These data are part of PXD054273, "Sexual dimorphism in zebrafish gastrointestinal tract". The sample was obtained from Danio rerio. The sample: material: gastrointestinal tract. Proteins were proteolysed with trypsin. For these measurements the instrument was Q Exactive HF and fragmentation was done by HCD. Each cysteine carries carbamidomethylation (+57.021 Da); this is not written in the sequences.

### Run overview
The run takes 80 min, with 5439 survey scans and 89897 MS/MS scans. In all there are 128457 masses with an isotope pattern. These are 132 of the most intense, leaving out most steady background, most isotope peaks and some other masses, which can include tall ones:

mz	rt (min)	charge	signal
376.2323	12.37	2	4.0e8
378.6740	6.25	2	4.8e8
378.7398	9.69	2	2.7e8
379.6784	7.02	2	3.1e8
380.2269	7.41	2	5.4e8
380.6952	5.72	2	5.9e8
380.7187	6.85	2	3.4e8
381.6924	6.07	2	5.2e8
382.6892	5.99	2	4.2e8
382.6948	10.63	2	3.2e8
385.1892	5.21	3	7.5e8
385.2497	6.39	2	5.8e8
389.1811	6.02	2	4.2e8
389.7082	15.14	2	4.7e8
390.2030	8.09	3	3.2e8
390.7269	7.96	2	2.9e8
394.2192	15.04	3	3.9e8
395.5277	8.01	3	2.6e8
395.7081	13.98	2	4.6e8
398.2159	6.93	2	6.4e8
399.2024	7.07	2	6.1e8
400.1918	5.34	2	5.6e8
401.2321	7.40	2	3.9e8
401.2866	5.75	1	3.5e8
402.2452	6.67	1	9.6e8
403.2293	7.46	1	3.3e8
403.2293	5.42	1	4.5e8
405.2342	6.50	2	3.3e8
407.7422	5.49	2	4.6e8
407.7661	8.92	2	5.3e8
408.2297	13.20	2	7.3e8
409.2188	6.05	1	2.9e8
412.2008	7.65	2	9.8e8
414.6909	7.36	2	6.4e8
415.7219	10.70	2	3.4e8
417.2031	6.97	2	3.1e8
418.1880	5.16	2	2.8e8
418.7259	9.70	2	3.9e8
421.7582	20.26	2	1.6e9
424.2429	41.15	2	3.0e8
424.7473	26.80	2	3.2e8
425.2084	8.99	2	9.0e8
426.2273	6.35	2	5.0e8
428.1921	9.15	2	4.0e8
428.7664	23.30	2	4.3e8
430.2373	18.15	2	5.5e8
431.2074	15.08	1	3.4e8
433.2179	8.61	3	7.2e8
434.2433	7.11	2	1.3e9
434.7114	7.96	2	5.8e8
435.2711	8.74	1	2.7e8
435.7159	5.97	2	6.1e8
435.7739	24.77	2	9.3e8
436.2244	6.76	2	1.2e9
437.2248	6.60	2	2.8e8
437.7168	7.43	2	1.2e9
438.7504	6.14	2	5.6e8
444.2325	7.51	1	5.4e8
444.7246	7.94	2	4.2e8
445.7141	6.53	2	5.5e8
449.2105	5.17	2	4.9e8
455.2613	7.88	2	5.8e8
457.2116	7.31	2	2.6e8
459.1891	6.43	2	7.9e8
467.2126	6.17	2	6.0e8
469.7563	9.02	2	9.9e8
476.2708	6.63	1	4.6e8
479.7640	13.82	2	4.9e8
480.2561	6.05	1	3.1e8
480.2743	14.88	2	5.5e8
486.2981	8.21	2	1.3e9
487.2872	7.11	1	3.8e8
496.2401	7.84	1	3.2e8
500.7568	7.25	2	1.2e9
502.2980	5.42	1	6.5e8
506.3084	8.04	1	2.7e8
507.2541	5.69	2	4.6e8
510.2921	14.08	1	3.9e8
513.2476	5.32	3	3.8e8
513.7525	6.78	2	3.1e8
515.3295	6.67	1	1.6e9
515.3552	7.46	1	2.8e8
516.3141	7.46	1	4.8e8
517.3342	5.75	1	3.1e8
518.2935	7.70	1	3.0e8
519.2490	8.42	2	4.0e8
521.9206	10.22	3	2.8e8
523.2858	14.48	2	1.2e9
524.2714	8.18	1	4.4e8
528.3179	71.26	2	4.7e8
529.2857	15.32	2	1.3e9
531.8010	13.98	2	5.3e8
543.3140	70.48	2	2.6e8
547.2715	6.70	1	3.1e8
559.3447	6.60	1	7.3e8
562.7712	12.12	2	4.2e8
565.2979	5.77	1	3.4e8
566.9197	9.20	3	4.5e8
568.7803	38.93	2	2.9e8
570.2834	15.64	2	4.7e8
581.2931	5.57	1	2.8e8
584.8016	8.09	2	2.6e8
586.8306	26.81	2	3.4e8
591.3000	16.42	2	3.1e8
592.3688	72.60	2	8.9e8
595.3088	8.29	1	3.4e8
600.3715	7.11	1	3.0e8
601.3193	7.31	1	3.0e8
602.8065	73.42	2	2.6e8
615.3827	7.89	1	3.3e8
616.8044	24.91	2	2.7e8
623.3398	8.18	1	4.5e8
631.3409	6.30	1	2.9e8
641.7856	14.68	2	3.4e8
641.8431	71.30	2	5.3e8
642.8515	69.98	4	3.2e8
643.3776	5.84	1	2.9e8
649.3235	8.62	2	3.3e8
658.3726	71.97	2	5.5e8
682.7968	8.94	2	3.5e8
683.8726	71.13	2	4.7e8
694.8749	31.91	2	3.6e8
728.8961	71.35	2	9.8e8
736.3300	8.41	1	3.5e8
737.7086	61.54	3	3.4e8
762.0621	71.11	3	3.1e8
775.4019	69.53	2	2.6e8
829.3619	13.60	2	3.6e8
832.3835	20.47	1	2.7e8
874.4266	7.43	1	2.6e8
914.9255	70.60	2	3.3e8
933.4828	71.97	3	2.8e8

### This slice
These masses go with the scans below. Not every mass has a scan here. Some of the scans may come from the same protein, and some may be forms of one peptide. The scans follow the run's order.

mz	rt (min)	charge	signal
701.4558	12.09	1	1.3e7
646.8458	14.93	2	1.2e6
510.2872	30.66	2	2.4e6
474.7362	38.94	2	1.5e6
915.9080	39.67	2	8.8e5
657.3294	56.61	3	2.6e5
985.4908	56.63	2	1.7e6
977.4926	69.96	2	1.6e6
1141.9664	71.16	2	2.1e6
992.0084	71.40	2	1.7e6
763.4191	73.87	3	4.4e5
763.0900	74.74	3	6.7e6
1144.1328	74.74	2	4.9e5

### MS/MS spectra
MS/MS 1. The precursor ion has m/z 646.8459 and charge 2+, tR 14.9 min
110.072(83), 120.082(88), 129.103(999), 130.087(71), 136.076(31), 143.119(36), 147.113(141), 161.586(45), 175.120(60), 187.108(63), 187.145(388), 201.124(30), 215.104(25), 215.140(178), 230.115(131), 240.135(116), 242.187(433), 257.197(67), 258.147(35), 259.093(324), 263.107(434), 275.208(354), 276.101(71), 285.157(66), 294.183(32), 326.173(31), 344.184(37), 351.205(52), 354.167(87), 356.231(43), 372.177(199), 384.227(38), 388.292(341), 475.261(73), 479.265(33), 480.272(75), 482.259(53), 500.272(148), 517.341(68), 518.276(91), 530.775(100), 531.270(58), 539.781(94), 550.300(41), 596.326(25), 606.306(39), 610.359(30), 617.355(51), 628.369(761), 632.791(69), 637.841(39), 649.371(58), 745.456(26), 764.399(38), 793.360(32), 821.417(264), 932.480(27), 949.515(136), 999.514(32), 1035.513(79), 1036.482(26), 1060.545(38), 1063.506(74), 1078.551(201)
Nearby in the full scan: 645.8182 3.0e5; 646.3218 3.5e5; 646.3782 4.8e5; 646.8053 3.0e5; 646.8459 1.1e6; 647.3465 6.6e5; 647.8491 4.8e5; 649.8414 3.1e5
First choice: TIEKGDVAQGFK - 99%
Explained peaks:
110.072(83) <unknown>, 120.082(88) <Imm-F>, 129.103(999) <y1-H2O>, 130.087(71) <y1-NH3>, 136.076(31) <unknown>, 143.119(36) <unknown>, 147.113(141) <y1>, 161.586(45) <unknown>, 175.120(60) <unknown>, 187.108(63) <unknown>, 187.145(388) <a2>, 201.124(30) <unknown>, 215.104(25) <unknown>, 215.140(178) <b2>, 230.115(131) <unknown>, 240.135(116) <unknown>, 242.187(433) <unknown>, 257.197(67) <unknown>, 258.147(35) <unknown>, 259.093(324) <unknown>, 263.107(434) <unknown>, 275.208(354) <unknown>, 276.101(71) <unknown>, 285.157(66) <unknown>, 294.183(32) <y2>, 326.173(31) <b3-H2O>, 344.184(37) <b3>, 351.205(52) <y3>, 354.167(87) <unknown>, 356.231(43) <unknown>, 372.177(199) <unknown>, 384.227(38) <unknown>, 388.292(341) <unknown>, 475.261(73) <y9^2+>, 479.265(33) <y4>, 480.272(75) <unknown>, 482.259(53) <unknown>, 500.272(148) <unknown>, 517.341(68) <unknown>, 518.276(91) <unknown>, 530.775(100) <y10-H2O^2+>, 531.270(58) <y10-NH3^2+>, 539.781(94) <y10^2+>, 550.300(41) <y5>, 596.326(25) <y11^2+>, 606.306(39) <unknown>, 610.359(30) <unknown>, 617.355(51) <unknown>, 628.369(761) <unknown>, 632.791(69) <unknown>, 637.841(39) <parent-H2O^2+>, 649.371(58) <y6>, 745.456(26) <unknown>, 764.399(38) <y7>, 793.360(32) <unknown>, 821.417(264) <y8>, 932.480(27) <y9-NH3>, 949.515(136) <y9>, 999.514(32) <b10>, 1035.513(79) <unknown>, 1036.482(26) <unknown>, 1060.545(38) <y10-H2O>, 1063.506(74) <unknown>, 1078.551(201) <y10>

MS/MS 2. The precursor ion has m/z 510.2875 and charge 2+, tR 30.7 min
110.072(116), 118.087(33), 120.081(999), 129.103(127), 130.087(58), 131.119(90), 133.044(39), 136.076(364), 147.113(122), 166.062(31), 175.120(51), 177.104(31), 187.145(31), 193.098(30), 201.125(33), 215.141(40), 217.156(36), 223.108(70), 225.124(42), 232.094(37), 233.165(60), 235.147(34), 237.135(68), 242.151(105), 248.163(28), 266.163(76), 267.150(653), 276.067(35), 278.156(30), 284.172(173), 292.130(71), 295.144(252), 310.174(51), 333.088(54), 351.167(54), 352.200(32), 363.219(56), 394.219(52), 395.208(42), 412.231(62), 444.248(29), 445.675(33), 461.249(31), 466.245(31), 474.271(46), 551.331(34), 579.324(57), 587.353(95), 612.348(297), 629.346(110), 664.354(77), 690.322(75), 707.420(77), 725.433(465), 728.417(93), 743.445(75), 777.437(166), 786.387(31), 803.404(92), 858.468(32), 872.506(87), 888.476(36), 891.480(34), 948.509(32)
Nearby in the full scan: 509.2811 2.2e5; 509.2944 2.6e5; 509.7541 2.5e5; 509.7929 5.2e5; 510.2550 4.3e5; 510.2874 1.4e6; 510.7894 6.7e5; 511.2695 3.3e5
First choice: FFLTVQHK - 98%
Explained peaks:
110.072(116) <Imm-H>, 118.087(33) <unknown>, 120.081(999) <Imm-F>, 129.103(127) <y1-H2O>, 130.087(58) <y1-NH3>, 131.119(90) <unknown>, 133.044(39) <unknown>, 136.076(364) <unknown>, 147.113(122) <y1>, 166.062(31) <unknown>, 175.120(51) <unknown>, 177.104(31) <unknown>, 187.145(31) <internal-LT-CO>, 193.098(30) <unknown>, 201.125(33) <internal-TV>, 215.141(40) <internal-LT>, 217.156(36) <unknown>, 223.108(70) <unknown>, 225.124(42) <unknown>, 232.094(37) <unknown>, 233.165(60) <unknown>, 235.147(34) <unknown>, 237.135(68) <unknown>, 242.151(105) <unknown>, 248.163(28) <unknown>, 266.163(76) <y2-H2O>, 267.150(653) <a2>, 276.067(35) <unknown>, 278.156(30) <unknown>, 284.172(173) <y2>, 292.130(71) <unknown>, 295.144(252) <b2>, 310.174(51) <unknown>, 333.088(54) <unknown>, 351.167(54) <unknown>, 352.200(32) <unknown>, 363.219(56) <y6^2+>, 394.219(52) <y3-H2O>, 395.208(42) <y3-NH3>, 412.231(62) <y3>, 444.248(29) <unknown>, 445.675(33) <unknown>, 461.249(31) <unknown>, 466.245(31) <internal-TVQH>, 474.271(46) <unknown>, 551.331(34) <unknown>, 579.324(57) <unknown>, 587.353(95) <unknown>, 612.348(297) <y5>, 629.346(110) <unknown>, 664.354(77) <unknown>, 690.322(75) <unknown>, 707.420(77) <y6-H2O>, 725.433(465) <y6>, 728.417(93) <unknown>, 743.445(75) <unknown>, 777.437(166) <unknown>, 786.387(31) <unknown>, 803.404(92) <unknown>, 858.468(32) <unknown>, 872.506(87) <y7>, 888.476(36) <unknown>, 891.480(34) <unknown>, 948.509(32) <unknown>

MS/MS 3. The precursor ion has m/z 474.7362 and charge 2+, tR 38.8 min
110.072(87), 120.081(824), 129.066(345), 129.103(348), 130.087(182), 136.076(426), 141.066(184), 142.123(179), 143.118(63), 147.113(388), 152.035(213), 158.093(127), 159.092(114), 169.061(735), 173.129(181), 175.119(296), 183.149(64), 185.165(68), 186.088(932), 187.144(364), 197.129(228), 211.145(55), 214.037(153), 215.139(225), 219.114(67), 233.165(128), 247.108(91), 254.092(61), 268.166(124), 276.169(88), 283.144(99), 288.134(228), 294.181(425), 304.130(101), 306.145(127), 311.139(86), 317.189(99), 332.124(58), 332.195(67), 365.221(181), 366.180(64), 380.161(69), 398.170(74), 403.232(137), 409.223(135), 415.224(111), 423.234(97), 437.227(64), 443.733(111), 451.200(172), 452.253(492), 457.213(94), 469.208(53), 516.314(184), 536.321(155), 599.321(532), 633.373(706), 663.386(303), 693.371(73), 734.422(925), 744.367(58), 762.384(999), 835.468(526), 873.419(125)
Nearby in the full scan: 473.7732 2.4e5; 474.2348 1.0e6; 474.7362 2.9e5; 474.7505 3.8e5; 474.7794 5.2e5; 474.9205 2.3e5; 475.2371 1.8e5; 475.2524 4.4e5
First choice: GQYFSAFK selected as M+1 - 99%
Explained peaks:
110.072(87) <unknown>, 120.081(824) <Imm-F>, 129.066(345) <unknown>, 129.103(348) <y1-H2O>, 130.087(182) <y1-NH3>, 136.076(426) <Imm-Y>, 141.066(184) <unknown>, 142.123(179) <unknown>, 143.118(63) <unknown>, 147.113(388) <y1>, 152.035(213) <unknown>, 158.093(127) <a2>, 159.092(114) <unknown>, 169.061(735) <b2-NH3>, 173.129(181) <unknown>, 175.119(296) <unknown>, 183.149(64) <unknown>, 185.165(68) <unknown>, 186.088(932) <b2>, 187.144(364) <unknown>, 197.129(228) <unknown>, 211.145(55) <unknown>, 214.037(153) <unknown>, 215.139(225) <unknown>, 219.114(67) <internal-AF>, 233.165(128) <unknown>, 247.108(91) <unknown>, 254.092(61) <unknown>, 268.166(124) <unknown>, 276.169(88) <y2-H2O>, 283.144(99) <internal-YF-CO>, 288.134(228) <internal-FSA-H2O>, 294.181(425) <y2>, 304.130(101) <unknown>, 306.145(127) <internal-FSA>, 311.139(86) <internal-YF>, 317.189(99) <unknown>, 332.124(58) <b3-NH3>, 332.195(67) <unknown>, 365.221(181) <y3>, 366.180(64) <unknown>, 380.161(69) <internal-YFS-H2O>, 398.170(74) <internal-YFS>, 403.232(137) <unknown>, 409.223(135) <unknown>, 415.224(111) <unknown>, 423.234(97) <unknown>, 437.227(64) <unknown>, 443.733(111) <unknown>, 451.200(172) <unknown>, 452.253(492) <y4>, 457.213(94) <unknown>, 469.208(53) <internal-YFSA>, 516.314(184) <unknown>, 536.321(155) <unknown>, 599.321(532) <y5>, 633.373(706) <unknown>, 663.386(303) <unknown>, 693.371(73) <unknown>, 734.422(925) <unknown>, 744.367(58) <y6-H2O>, 762.384(999) <y6>, 835.468(526) <unknown>, 873.419(125) <y7-NH3>

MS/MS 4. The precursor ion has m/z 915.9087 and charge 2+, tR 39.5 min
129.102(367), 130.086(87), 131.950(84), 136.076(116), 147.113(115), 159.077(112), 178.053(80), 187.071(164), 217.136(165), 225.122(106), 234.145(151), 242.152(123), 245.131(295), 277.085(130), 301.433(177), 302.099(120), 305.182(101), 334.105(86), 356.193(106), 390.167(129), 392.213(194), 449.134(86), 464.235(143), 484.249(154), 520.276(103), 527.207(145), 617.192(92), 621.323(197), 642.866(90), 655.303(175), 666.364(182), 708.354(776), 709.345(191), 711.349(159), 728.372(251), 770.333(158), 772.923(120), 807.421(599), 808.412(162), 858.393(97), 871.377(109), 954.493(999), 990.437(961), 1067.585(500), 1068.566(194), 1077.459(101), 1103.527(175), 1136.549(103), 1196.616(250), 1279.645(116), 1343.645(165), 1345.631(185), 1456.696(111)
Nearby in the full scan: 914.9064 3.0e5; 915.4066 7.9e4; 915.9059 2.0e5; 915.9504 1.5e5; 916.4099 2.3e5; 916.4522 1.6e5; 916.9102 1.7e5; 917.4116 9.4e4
First choice: GEDGEM[+15.9949]ELFVSTQSASK - 99%
Explained peaks:
129.102(367) <y1-H2O>, 130.086(87) <y1-NH3>, 131.950(84) <unknown>, 136.076(116) <unknown>, 147.113(115) <y1>, 159.077(112) <a2>, 178.053(80) <unknown>, 187.071(164) <b2>, 217.136(165) <unknown>, 225.122(106) <unknown>, 234.145(151) <y2>, 242.152(123) <unknown>, 245.131(295) <unknown>, 277.085(130) <internal-EM[+15.9949]>, 301.433(177) <unknown>, 302.099(120) <b3>, 305.182(101) <y3>, 334.105(86) <internal-GEM[+15.9949]>, 356.193(106) <unknown>, 390.167(129) <internal-M[+15.9949]EL>, 392.213(194) <y4>, 449.134(86) <internal-DGEM[+15.9949]>, 464.235(143) <unknown>, 484.249(154) <unknown>, 520.276(103) <y5>, 527.207(145) <unknown>, 617.192(92) <b6-H2O>, 621.323(197) <y6>, 642.866(90) <unknown>, 655.303(175) <unknown>, 666.364(182) <unknown>, 708.354(776) <y7>, 709.345(191) <unknown>, 711.349(159) <unknown>, 728.372(251) <unknown>, 770.333(158) <unknown>, 772.923(120) <unknown>, 807.421(599) <y8>, 808.412(162) <unknown>, 858.393(97) <unknown>, 871.377(109) <unknown>, 954.493(999) <y9>, 990.437(961) <unknown>, 1067.585(500) <y10>, 1068.566(194) <unknown>, 1077.459(101) <unknown>, 1103.527(175) <unknown>, 1136.549(103) <unknown>, 1196.616(250) <y11>, 1279.645(116) <unknown>, 1343.645(165) <y12>, 1345.631(185) <unknown>, 1456.696(111) <unknown>

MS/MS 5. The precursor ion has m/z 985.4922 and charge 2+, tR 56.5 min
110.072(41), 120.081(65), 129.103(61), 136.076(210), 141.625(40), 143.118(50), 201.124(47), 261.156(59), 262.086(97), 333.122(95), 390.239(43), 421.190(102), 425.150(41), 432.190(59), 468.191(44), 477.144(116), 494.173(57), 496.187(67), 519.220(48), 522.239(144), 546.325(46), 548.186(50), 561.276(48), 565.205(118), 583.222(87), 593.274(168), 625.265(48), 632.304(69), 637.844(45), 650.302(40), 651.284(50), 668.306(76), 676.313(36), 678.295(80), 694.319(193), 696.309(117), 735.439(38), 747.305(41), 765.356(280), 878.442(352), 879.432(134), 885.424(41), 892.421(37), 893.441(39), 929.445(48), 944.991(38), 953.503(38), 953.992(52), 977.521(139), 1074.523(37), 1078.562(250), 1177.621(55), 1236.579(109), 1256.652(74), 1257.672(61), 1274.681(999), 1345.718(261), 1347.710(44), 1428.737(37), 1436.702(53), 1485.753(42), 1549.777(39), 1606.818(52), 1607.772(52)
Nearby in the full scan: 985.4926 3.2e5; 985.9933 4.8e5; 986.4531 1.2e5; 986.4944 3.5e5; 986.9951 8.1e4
First choice: ISYGGM[+15.9949]APVTVLATATCNK - 99%
Explained peaks:
110.072(41) <unknown>, 120.081(65) <unknown>, 129.103(61) <y1-H2O>, 136.076(210) <Imm-Y>, 141.625(40) <unknown>, 143.118(50) <unknown>, 201.124(47) <b2>, 261.156(59) <y2>, 262.086(97) <internal-TC>, 333.122(95) <internal-ATC>, 390.239(43) <unknown>, 421.190(102) <y3>, 425.150(41) <internal-YGGM[+15.9949]>, 432.190(59) <unknown>, 468.191(44) <unknown>, 477.144(116) <unknown>, 494.173(57) <unknown>, 496.187(67) <unknown>, 519.220(48) <unknown>, 522.239(144) <y4>, 546.325(46) <unknown>, 548.186(50) <unknown>, 561.276(48) <unknown>, 565.205(118) <unknown>, 583.222(87) <unknown>, 593.274(168) <y5>, 625.265(48) <b6>, 632.304(69) <b7-CH4SO>, 637.844(45) <y12^2+>, 650.302(40) <unknown>, 651.284(50) <unknown>, 668.306(76) <a7>, 676.313(36) <y6-H2O>, 678.295(80) <b7-H2O>, 694.319(193) <y6>, 696.309(117) <b7>, 735.439(38) <unknown>, 747.305(41) <unknown>, 765.356(280) <y7>, 878.442(352) <y8>, 879.432(134) <unknown>, 885.424(41) <y17^2+>, 892.421(37) <b9>, 893.441(39) <unknown>, 929.445(48) <unknown>, 944.991(38) <unknown>, 953.503(38) <unknown>, 953.992(52) <unknown>, 977.521(139) <y9>, 1074.523(37) <b11-H2O>, 1078.562(250) <y10>, 1177.621(55) <y11>, 1236.579(109) <unknown>, 1256.652(74) <y12-H2O>, 1257.672(61) <y12-NH3>, 1274.681(999) <y12>, 1345.718(261) <y13>, 1347.710(44) <unknown>, 1428.737(37) <unknown>, 1436.702(53) <unknown>, 1485.753(42) <unknown>, 1549.777(39) <b16>, 1606.818(52) <y16>, 1607.772(52) <unknown>

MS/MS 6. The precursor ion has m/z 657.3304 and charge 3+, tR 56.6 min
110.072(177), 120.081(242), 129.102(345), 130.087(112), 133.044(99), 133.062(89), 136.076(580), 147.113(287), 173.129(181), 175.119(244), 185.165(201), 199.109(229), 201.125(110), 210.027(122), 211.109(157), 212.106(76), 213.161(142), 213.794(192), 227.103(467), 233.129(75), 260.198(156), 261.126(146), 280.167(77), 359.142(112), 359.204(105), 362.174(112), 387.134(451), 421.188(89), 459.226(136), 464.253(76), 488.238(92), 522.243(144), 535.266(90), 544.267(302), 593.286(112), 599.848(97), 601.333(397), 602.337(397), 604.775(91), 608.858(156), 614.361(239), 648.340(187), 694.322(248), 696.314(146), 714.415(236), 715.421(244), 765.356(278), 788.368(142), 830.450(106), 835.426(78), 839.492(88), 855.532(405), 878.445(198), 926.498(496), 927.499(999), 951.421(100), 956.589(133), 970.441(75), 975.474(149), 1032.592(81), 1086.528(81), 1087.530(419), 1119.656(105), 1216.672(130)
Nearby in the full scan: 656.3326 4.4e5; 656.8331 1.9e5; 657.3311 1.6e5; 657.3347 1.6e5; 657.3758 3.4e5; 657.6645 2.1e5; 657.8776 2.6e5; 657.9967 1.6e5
Same neutral mass as scan 5, at another charge and at about the same time. Recurring here: that scan's b2, b7, y3, y4, y6, y7 and y8.
First choice: ISYGGM[+15.9949]APVTVLATATCNK - 90%
Explained peaks:
110.072(177) <unknown>, 120.081(242) <unknown>, 129.102(345) <y1-H2O>, 130.087(112) <y1-NH3>, 133.044(99) <Imm-C(cam)>, 133.062(89) <unknown>, 136.076(580) <Imm-Y>, 147.113(287) <y1>, 173.129(181) <a2>, 175.119(244) <unknown>, 185.165(201) <unknown>, 199.109(229) <unknown>, 201.125(110) <b2>, 210.027(122) <unknown>, 211.109(157) <unknown>, 212.106(76) <unknown>, 213.161(142) <unknown>, 213.794(192) <unknown>, 227.103(467) <unknown>, 233.129(75) <unknown>, 260.198(156) <unknown>, 261.126(146) <unknown>, 280.167(77) <unknown>, 359.142(112) <unknown>, 359.204(105) <unknown>, 362.174(112) <unknown>, 387.134(451) <unknown>, 421.188(89) <y3>, 459.226(136) <unknown>, 464.253(76) <unknown>, 488.238(92) <unknown>, 522.243(144) <y4>, 535.266(90) <unknown>, 544.267(302) <unknown>, 593.286(112) <unknown>, 599.848(97) <unknown>, 601.333(397) <unknown>, 602.337(397) <unknown>, 604.775(91) <unknown>, 608.858(156) <unknown>, 614.361(239) <unknown>, 648.340(187) <unknown>, 694.322(248) <y6>, 696.314(146) <b7>, 714.415(236) <unknown>, 715.421(244) <unknown>, 765.356(278) <y7>, 788.368(142) <unknown>, 830.450(106) <unknown>, 835.426(78) <unknown>, 839.492(88) <unknown>, 855.532(405) <unknown>, 878.445(198) <y8>, 926.498(496) <unknown>, 927.499(999) <unknown>, 951.421(100) <unknown>, 956.589(133) <unknown>, 970.441(75) <unknown>, 975.474(149) <b10-H2O>, 1032.592(81) <unknown>, 1086.528(81) <unknown>, 1087.530(419) <unknown>, 1119.656(105) <unknown>, 1216.672(130) <unknown>

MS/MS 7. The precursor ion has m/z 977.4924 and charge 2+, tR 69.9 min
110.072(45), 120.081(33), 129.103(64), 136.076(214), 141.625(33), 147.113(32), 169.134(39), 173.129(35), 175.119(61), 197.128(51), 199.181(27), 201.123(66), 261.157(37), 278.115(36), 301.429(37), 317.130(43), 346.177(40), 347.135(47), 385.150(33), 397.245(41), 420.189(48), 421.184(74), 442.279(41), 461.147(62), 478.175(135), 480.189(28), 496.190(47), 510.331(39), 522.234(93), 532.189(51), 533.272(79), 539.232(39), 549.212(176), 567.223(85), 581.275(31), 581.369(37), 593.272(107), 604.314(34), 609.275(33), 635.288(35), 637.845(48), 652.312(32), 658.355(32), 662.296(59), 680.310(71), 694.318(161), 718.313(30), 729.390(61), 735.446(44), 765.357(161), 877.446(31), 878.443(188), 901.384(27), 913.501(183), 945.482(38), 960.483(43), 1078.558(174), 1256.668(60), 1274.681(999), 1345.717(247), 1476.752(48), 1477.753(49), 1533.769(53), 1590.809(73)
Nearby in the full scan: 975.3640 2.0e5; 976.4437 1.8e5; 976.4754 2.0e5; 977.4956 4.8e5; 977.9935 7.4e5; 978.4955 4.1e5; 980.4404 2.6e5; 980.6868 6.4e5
Relative to scan 6, this peptide measures about 16.00 Da lighter. Shared peaks include that scan's b2, y1, y3, y4, y6, y7 and y8. Shifted by that mass: scan 6's b7 to 680.310.
First choice: ISYGGMAPVTVLATATCNK - 99%
Explained peaks:
110.072(45) <unknown>, 120.081(33) <unknown>, 129.103(64) <y1-H2O>, 136.076(214) <Imm-Y>, 141.625(33) <unknown>, 147.113(32) <y1>, 169.134(39) <internal-PV-CO>, 173.129(35) <a2>, 175.119(61) <unknown>, 197.128(51) <internal-PV>, 199.181(27) <unknown>, 201.123(66) <b2>, 261.157(37) <y2>, 278.115(36) <internal-YGG>, 301.429(37) <unknown>, 317.130(43) <internal-GGMA>, 346.177(40) <b3-H2O>, 347.135(47) <unknown>, 385.150(33) <unknown>, 397.245(41) <internal-PVTV>, 420.189(48) <unknown>, 421.184(74) <y3>, 442.279(41) <unknown>, 461.147(62) <unknown>, 478.175(135) <unknown>, 480.189(28) <unknown>, 496.190(47) <unknown>, 510.331(39) <internal-PVTVL>, 522.234(93) <y4>, 532.189(51) <unknown>, 533.272(79) <unknown>, 539.232(39) <unknown>, 549.212(176) <unknown>, 567.223(85) <unknown>, 581.275(31) <a6>, 581.369(37) <internal-PVTVLA>, 593.272(107) <y5>, 604.314(34) <unknown>, 609.275(33) <b6>, 635.288(35) <unknown>, 637.845(48) <y12^2+>, 652.312(32) <a7>, 658.355(32) <unknown>, 662.296(59) <b7-H2O>, 680.310(71) <b7>, 694.318(161) <y6>, 718.313(30) <unknown>, 729.390(61) <unknown>, 735.446(44) <unknown>, 765.357(161) <y7>, 877.446(31) <y17^2+>, 878.443(188) <y8>, 901.384(27) <unknown>, 913.501(183) <unknown>, 945.482(38) <unknown>, 960.483(43) <y9-NH3>, 1078.558(174) <y10>, 1256.668(60) <y12-H2O>, 1274.681(999) <y12>, 1345.717(247) <y13>, 1476.752(48) <y14>, 1477.753(49) <y14 13C>, 1533.769(53) <unknown>, 1590.809(73) <y16>

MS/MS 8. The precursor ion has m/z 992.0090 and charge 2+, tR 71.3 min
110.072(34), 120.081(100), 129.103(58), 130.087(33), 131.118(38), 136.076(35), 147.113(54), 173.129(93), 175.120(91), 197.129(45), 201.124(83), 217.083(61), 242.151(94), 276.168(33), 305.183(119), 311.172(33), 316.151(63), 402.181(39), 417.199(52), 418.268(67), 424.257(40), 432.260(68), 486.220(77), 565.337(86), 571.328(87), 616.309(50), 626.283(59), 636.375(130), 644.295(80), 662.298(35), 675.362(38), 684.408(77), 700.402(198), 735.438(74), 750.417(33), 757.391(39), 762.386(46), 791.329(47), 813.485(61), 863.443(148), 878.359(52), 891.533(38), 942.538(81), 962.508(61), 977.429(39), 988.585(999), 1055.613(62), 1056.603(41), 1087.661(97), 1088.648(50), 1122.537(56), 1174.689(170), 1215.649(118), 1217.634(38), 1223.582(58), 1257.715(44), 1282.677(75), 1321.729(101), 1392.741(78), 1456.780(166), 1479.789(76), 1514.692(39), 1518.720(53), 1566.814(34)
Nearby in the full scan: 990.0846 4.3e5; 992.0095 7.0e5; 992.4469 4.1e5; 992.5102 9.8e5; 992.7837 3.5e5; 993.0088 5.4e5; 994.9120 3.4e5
First choice: SIDTSSAM[+15.9949]SVPGVVAFISAK - 99%
Explained peaks:
110.072(34) <unknown>, 120.081(100) <Imm-F>, 129.103(58) <y1-H2O>, 130.087(33) <y1-NH3>, 131.118(38) <unknown>, 136.076(35) <unknown>, 147.113(54) <y1>, 173.129(93) <a2>, 175.120(91) <unknown>, 197.129(45) <internal-VP>, 201.124(83) <b2>, 217.083(61) <internal-DT>, 242.151(94) <unknown>, 276.168(33) <unknown>, 305.183(119) <y3>, 311.172(33) <unknown>, 316.151(63) <b3>, 402.181(39) <unknown>, 417.199(52) <b4>, 418.268(67) <y4>, 424.257(40) <internal-PGVVA>, 432.260(68) <unknown>, 486.220(77) <b5-H2O>, 565.337(86) <y5>, 571.328(87) <internal-PGVVAF>, 616.309(50) <unknown>, 626.283(59) <unknown>, 636.375(130) <y6>, 644.295(80) <b7-H2O>, 662.298(35) <b7>, 675.362(38) <unknown>, 684.408(77) <unknown>, 700.402(198) <unknown>, 735.438(74) <y7>, 750.417(33) <unknown>, 757.391(39) <unknown>, 762.386(46) <unknown>, 791.329(47) <b8-H2O>, 813.485(61) <unknown>, 863.443(148) <unknown>, 878.359(52) <b9-H2O>, 891.533(38) <y9>, 942.538(81) <unknown>, 962.508(61) <unknown>, 977.429(39) <b10-H2O>, 988.585(999) <y10>, 1055.613(62) <unknown>, 1056.603(41) <unknown>, 1087.661(97) <y11>, 1088.648(50) <unknown>, 1122.537(56) <unknown>, 1174.689(170) <y12>, 1215.649(118) <unknown>, 1217.634(38) <unknown>, 1223.582(58) <unknown>, 1257.715(44) <unknown>, 1282.677(75) <unknown>, 1321.729(101) <y13>, 1392.741(78) <unknown>, 1456.780(166) <unknown>, 1479.789(76) <y15>, 1514.692(39) <unknown>, 1518.720(53) <unknown>, 1566.814(34) <y16>

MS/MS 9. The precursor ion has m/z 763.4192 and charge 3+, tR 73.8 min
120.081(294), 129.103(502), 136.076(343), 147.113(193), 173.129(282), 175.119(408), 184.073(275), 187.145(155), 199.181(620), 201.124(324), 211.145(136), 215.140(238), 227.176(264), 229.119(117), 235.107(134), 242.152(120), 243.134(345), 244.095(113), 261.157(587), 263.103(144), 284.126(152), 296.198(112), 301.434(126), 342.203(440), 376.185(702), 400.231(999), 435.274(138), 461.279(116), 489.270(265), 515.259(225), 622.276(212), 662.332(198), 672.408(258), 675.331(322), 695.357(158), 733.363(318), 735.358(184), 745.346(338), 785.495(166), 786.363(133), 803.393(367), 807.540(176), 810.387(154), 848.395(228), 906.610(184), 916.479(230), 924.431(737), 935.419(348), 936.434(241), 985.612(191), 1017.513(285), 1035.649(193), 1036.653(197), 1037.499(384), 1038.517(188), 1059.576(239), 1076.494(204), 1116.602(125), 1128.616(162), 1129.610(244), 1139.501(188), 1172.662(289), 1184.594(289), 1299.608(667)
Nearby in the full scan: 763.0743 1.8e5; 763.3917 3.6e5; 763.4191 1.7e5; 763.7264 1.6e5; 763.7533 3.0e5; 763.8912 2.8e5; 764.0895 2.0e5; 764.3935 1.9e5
First choice: ISYEELKPVIVTIQDAIN[+0.9840]NK - 95%
Explained peaks:
120.081(294) <unknown>, 129.103(502) <y1-H2O>, 136.076(343) <Imm-Y>, 147.113(193) <y1>, 173.129(282) <a2>, 175.119(408) <unknown>, 184.073(275) <unknown>, 187.145(155) <unknown>, 199.181(620) <unknown>, 201.124(324) <b2>, 211.145(136) <unknown>, 215.140(238) <unknown>, 227.176(264) <unknown>, 229.119(117) <unknown>, 235.107(134) <unknown>, 242.152(120) <unknown>, 243.134(345) <unknown>, 244.095(113) <unknown>, 261.157(587) <y2>, 263.103(144) <unknown>, 284.126(152) <unknown>, 296.198(112) <unknown>, 301.434(126) <unknown>, 342.203(440) <unknown>, 376.185(702) <y3>, 400.231(999) <unknown>, 435.274(138) <unknown>, 461.279(116) <unknown>, 489.270(265) <y4>, 515.259(225) <unknown>, 622.276(212) <b5>, 662.332(198) <unknown>, 672.408(258) <unknown>, 675.331(322) <y6>, 695.357(158) <unknown>, 733.363(318) <unknown>, 735.358(184) <b6>, 745.346(338) <unknown>, 785.495(166) <unknown>, 786.363(133) <y7-NH3>, 803.393(367) <y7>, 807.540(176) <unknown>, 810.387(154) <unknown>, 848.395(228) <unknown>, 906.610(184) <unknown>, 916.479(230) <y8>, 924.431(737) <unknown>, 935.419(348) <unknown>, 936.434(241) <unknown>, 985.612(191) <unknown>, 1017.513(285) <unknown>, 1035.649(193) <unknown>, 1036.653(197) <unknown>, 1037.499(384) <unknown>, 1038.517(188) <unknown>, 1059.576(239) <b9>, 1076.494(204) <unknown>, 1116.602(125) <y10>, 1128.616(162) <unknown>, 1129.610(244) <unknown>, 1139.501(188) <unknown>, 1172.662(289) <b10>, 1184.594(289) <unknown>, 1299.608(667) <unknown>

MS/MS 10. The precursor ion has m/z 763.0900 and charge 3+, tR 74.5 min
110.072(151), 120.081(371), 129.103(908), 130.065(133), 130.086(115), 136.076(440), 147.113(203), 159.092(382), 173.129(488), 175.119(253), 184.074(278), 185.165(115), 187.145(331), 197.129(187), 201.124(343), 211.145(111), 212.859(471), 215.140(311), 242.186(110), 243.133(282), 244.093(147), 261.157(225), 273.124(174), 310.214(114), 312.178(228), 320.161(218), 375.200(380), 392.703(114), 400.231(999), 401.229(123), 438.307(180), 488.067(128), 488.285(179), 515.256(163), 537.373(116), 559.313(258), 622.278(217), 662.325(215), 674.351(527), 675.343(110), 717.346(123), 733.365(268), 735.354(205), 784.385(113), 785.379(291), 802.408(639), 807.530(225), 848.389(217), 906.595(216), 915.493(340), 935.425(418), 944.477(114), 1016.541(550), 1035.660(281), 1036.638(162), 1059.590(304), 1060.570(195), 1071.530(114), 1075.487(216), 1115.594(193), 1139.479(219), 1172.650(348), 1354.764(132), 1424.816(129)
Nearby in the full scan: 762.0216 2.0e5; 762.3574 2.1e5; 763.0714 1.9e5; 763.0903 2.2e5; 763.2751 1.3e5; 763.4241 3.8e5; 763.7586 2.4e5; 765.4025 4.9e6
Against scan 9, this peptide measures about 0.99 Da lighter. The peaks in common include scan 9's b2, b5, b6, b10, y1 and y2. Moved by the same mass: scan 9's y3 to 375.200, y4 to 488.285, y6 to 674.351, y7 to 802.408, y8 to 915.493.
First choice: ISYEELKPVIVTIQDAINNK - 99%
Explained peaks:
110.072(151) <unknown>, 120.081(371) <unknown>, 129.103(908) <y1-H2O>, 130.065(133) <unknown>, 130.086(115) <y1-NH3>, 136.076(440) <Imm-Y>, 147.113(203) <y1>, 159.092(382) <unknown>, 173.129(488) <a2>, 175.119(253) <unknown>, 184.074(278) <unknown>, 185.165(115) <unknown>, 187.145(331) <internal-TI-CO>, 197.129(187) <internal-PV>, 201.124(343) <b2>, 211.145(111) <unknown>, 212.859(471) <unknown>, 215.140(311) <internal-TI>, 242.186(110) <internal-LK>, 243.133(282) <internal-EL>, 244.093(147) <internal-QD>, 261.157(225) <y2>, 273.124(174) <unknown>, 310.214(114) <internal-PVI>, 312.178(228) <unknown>, 320.161(218) <unknown>, 375.200(380) <y3>, 392.703(114) <y7-H2O^2+>, 400.231(999) <unknown>, 401.229(123) <unknown>, 438.307(180) <internal-LKPV>, 488.067(128) <unknown>, 488.285(179) <y4>, 515.256(163) <unknown>, 537.373(116) <unknown>, 559.313(258) <unknown>, 622.278(217) <b5>, 662.325(215) <unknown>, 674.351(527) <y6>, 675.343(110) <unknown>, 717.346(123) <b6-H2O>, 733.365(268) <unknown>, 735.354(205) <b6>, 784.385(113) <unknown>, 785.379(291) <y7-NH3>, 802.408(639) <y7>, 807.530(225) <unknown>, 848.389(217) <unknown>, 906.595(216) <unknown>, 915.493(340) <y8>, 935.425(418) <unknown>, 944.477(114) <unknown>, 1016.541(550) <y9>, 1035.660(281) <unknown>, 1036.638(162) <unknown>, 1059.590(304) <unknown>, 1060.570(195) <unknown>, 1071.530(114) <unknown>, 1075.487(216) <unknown>, 1115.594(193) <unknown>, 1139.479(219) <unknown>, 1172.650(348) <b10>, 1354.764(132) <b12-H2O>, 1424.816(129) <y13>

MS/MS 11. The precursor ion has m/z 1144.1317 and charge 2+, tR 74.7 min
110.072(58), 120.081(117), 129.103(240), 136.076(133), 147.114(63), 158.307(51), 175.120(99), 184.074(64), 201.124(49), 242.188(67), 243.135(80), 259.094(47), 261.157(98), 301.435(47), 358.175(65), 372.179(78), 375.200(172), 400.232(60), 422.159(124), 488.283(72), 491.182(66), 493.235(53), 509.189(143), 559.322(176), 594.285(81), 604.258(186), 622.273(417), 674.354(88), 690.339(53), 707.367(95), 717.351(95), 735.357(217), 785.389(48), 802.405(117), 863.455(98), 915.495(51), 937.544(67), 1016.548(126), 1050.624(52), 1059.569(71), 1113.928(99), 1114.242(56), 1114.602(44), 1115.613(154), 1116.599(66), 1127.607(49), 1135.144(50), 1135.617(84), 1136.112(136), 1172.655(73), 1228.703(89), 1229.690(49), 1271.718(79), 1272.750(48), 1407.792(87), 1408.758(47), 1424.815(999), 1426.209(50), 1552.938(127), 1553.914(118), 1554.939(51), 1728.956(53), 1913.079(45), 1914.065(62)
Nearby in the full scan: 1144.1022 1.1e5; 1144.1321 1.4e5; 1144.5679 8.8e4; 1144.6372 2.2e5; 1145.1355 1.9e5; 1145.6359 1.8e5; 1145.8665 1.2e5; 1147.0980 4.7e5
The same neutral mass as scan 10, in a different charge state and at about the same time. The peaks in common include that scan's y2, y3, y4, y6, y7, y8, y9 and y13.
First choice: ISYEELKPVIVTIQDAINNK - 99%
Explained peaks:
110.072(58) <unknown>, 120.081(117) <unknown>, 129.103(240) <y1-H2O>, 136.076(133) <Imm-Y>, 147.114(63) <y1>, 158.307(51) <unknown>, 175.120(99) <unknown>, 184.074(64) <unknown>, 201.124(49) <b2>, 242.188(67) <internal-LK>, 243.135(80) <internal-EL>, 259.094(47) <internal-EE>, 261.157(98) <y2>, 301.435(47) <unknown>, 358.175(65) <y3-NH3>, 372.179(78) <internal-EEL>, 375.200(172) <y3>, 400.232(60) <unknown>, 422.159(124) <internal-YEE>, 488.283(72) <y4>, 491.182(66) <unknown>, 493.235(53) <b4>, 509.189(143) <internal-SYEE>, 559.322(176) <y5>, 594.285(81) <unknown>, 604.258(186) <b5-H2O>, 622.273(417) <b5>, 674.354(88) <y6>, 690.339(53) <unknown>, 707.367(95) <a6>, 717.351(95) <b6-H2O>, 735.357(217) <b6>, 785.389(48) <y7-NH3>, 802.405(117) <y7>, 863.455(98) <b7>, 915.495(51) <y8>, 937.544(67) <unknown>, 1016.548(126) <y9>, 1050.624(52) <unknown>, 1059.569(71) <b9>, 1113.928(99) <unknown>, 1114.242(56) <unknown>, 1114.602(44) <unknown>, 1115.613(154) <y10>, 1116.599(66) <unknown>, 1127.607(49) <unknown>, 1135.144(50) <parent-H2O^2+>, 1135.617(84) <parent-NH3^2+>, 1136.112(136) <parent-NH3^2+ 13C>, 1172.655(73) <b10>, 1228.703(89) <y11>, 1229.690(49) <unknown>, 1271.718(79) <b11>, 1272.750(48) <unknown>, 1407.792(87) <y13-NH3>, 1408.758(47) <unknown>, 1424.815(999) <y13>, 1426.209(50) <unknown>, 1552.938(127) <unknown>, 1553.914(118) <unknown>, 1554.939(51) <unknown>, 1728.956(53) <b15>, 1913.079(45) <b17>, 1914.065(62) <unknown>

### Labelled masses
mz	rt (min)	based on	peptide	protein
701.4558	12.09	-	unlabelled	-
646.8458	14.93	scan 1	TIEKGDVAQGFK	xdh
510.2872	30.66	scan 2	FFLTVQHK	xdh
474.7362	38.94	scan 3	GQYFSAFK selected as M+1	xdh
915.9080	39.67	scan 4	GEDGEM[+15.9949]ELFVSTQSASK	xdh
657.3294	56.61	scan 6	ISYGGM[+15.9949]APVTVLATATCNK	xdh
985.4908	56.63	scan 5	ISYGGM[+15.9949]APVTVLATATCNK	xdh
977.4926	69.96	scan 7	ISYGGMAPVTVLATATCNK	xdh
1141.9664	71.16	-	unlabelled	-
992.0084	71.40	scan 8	SIDTSSAM[+15.9949]SVPGVVAFISAK	xdh
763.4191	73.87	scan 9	ISYEELKPVIVTIQDAIN[+0.9840]NK	xdh
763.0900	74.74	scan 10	ISYEELKPVIVTIQDAINNK	xdh
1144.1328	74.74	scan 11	ISYEELKPVIVTIQDAINNK	xdh

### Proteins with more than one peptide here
- Scans 1, 2, 3, 4, 5, 6, 7, 8, 9, 10 and 11: 7 peptides of Xanthine dehydrogenase/oxidase (xdh, E7F022). These scans cover residues 432-439, 471-489, 536-543, 639-658, 708-727, 735-746 and 777-793 of its 1351 residues.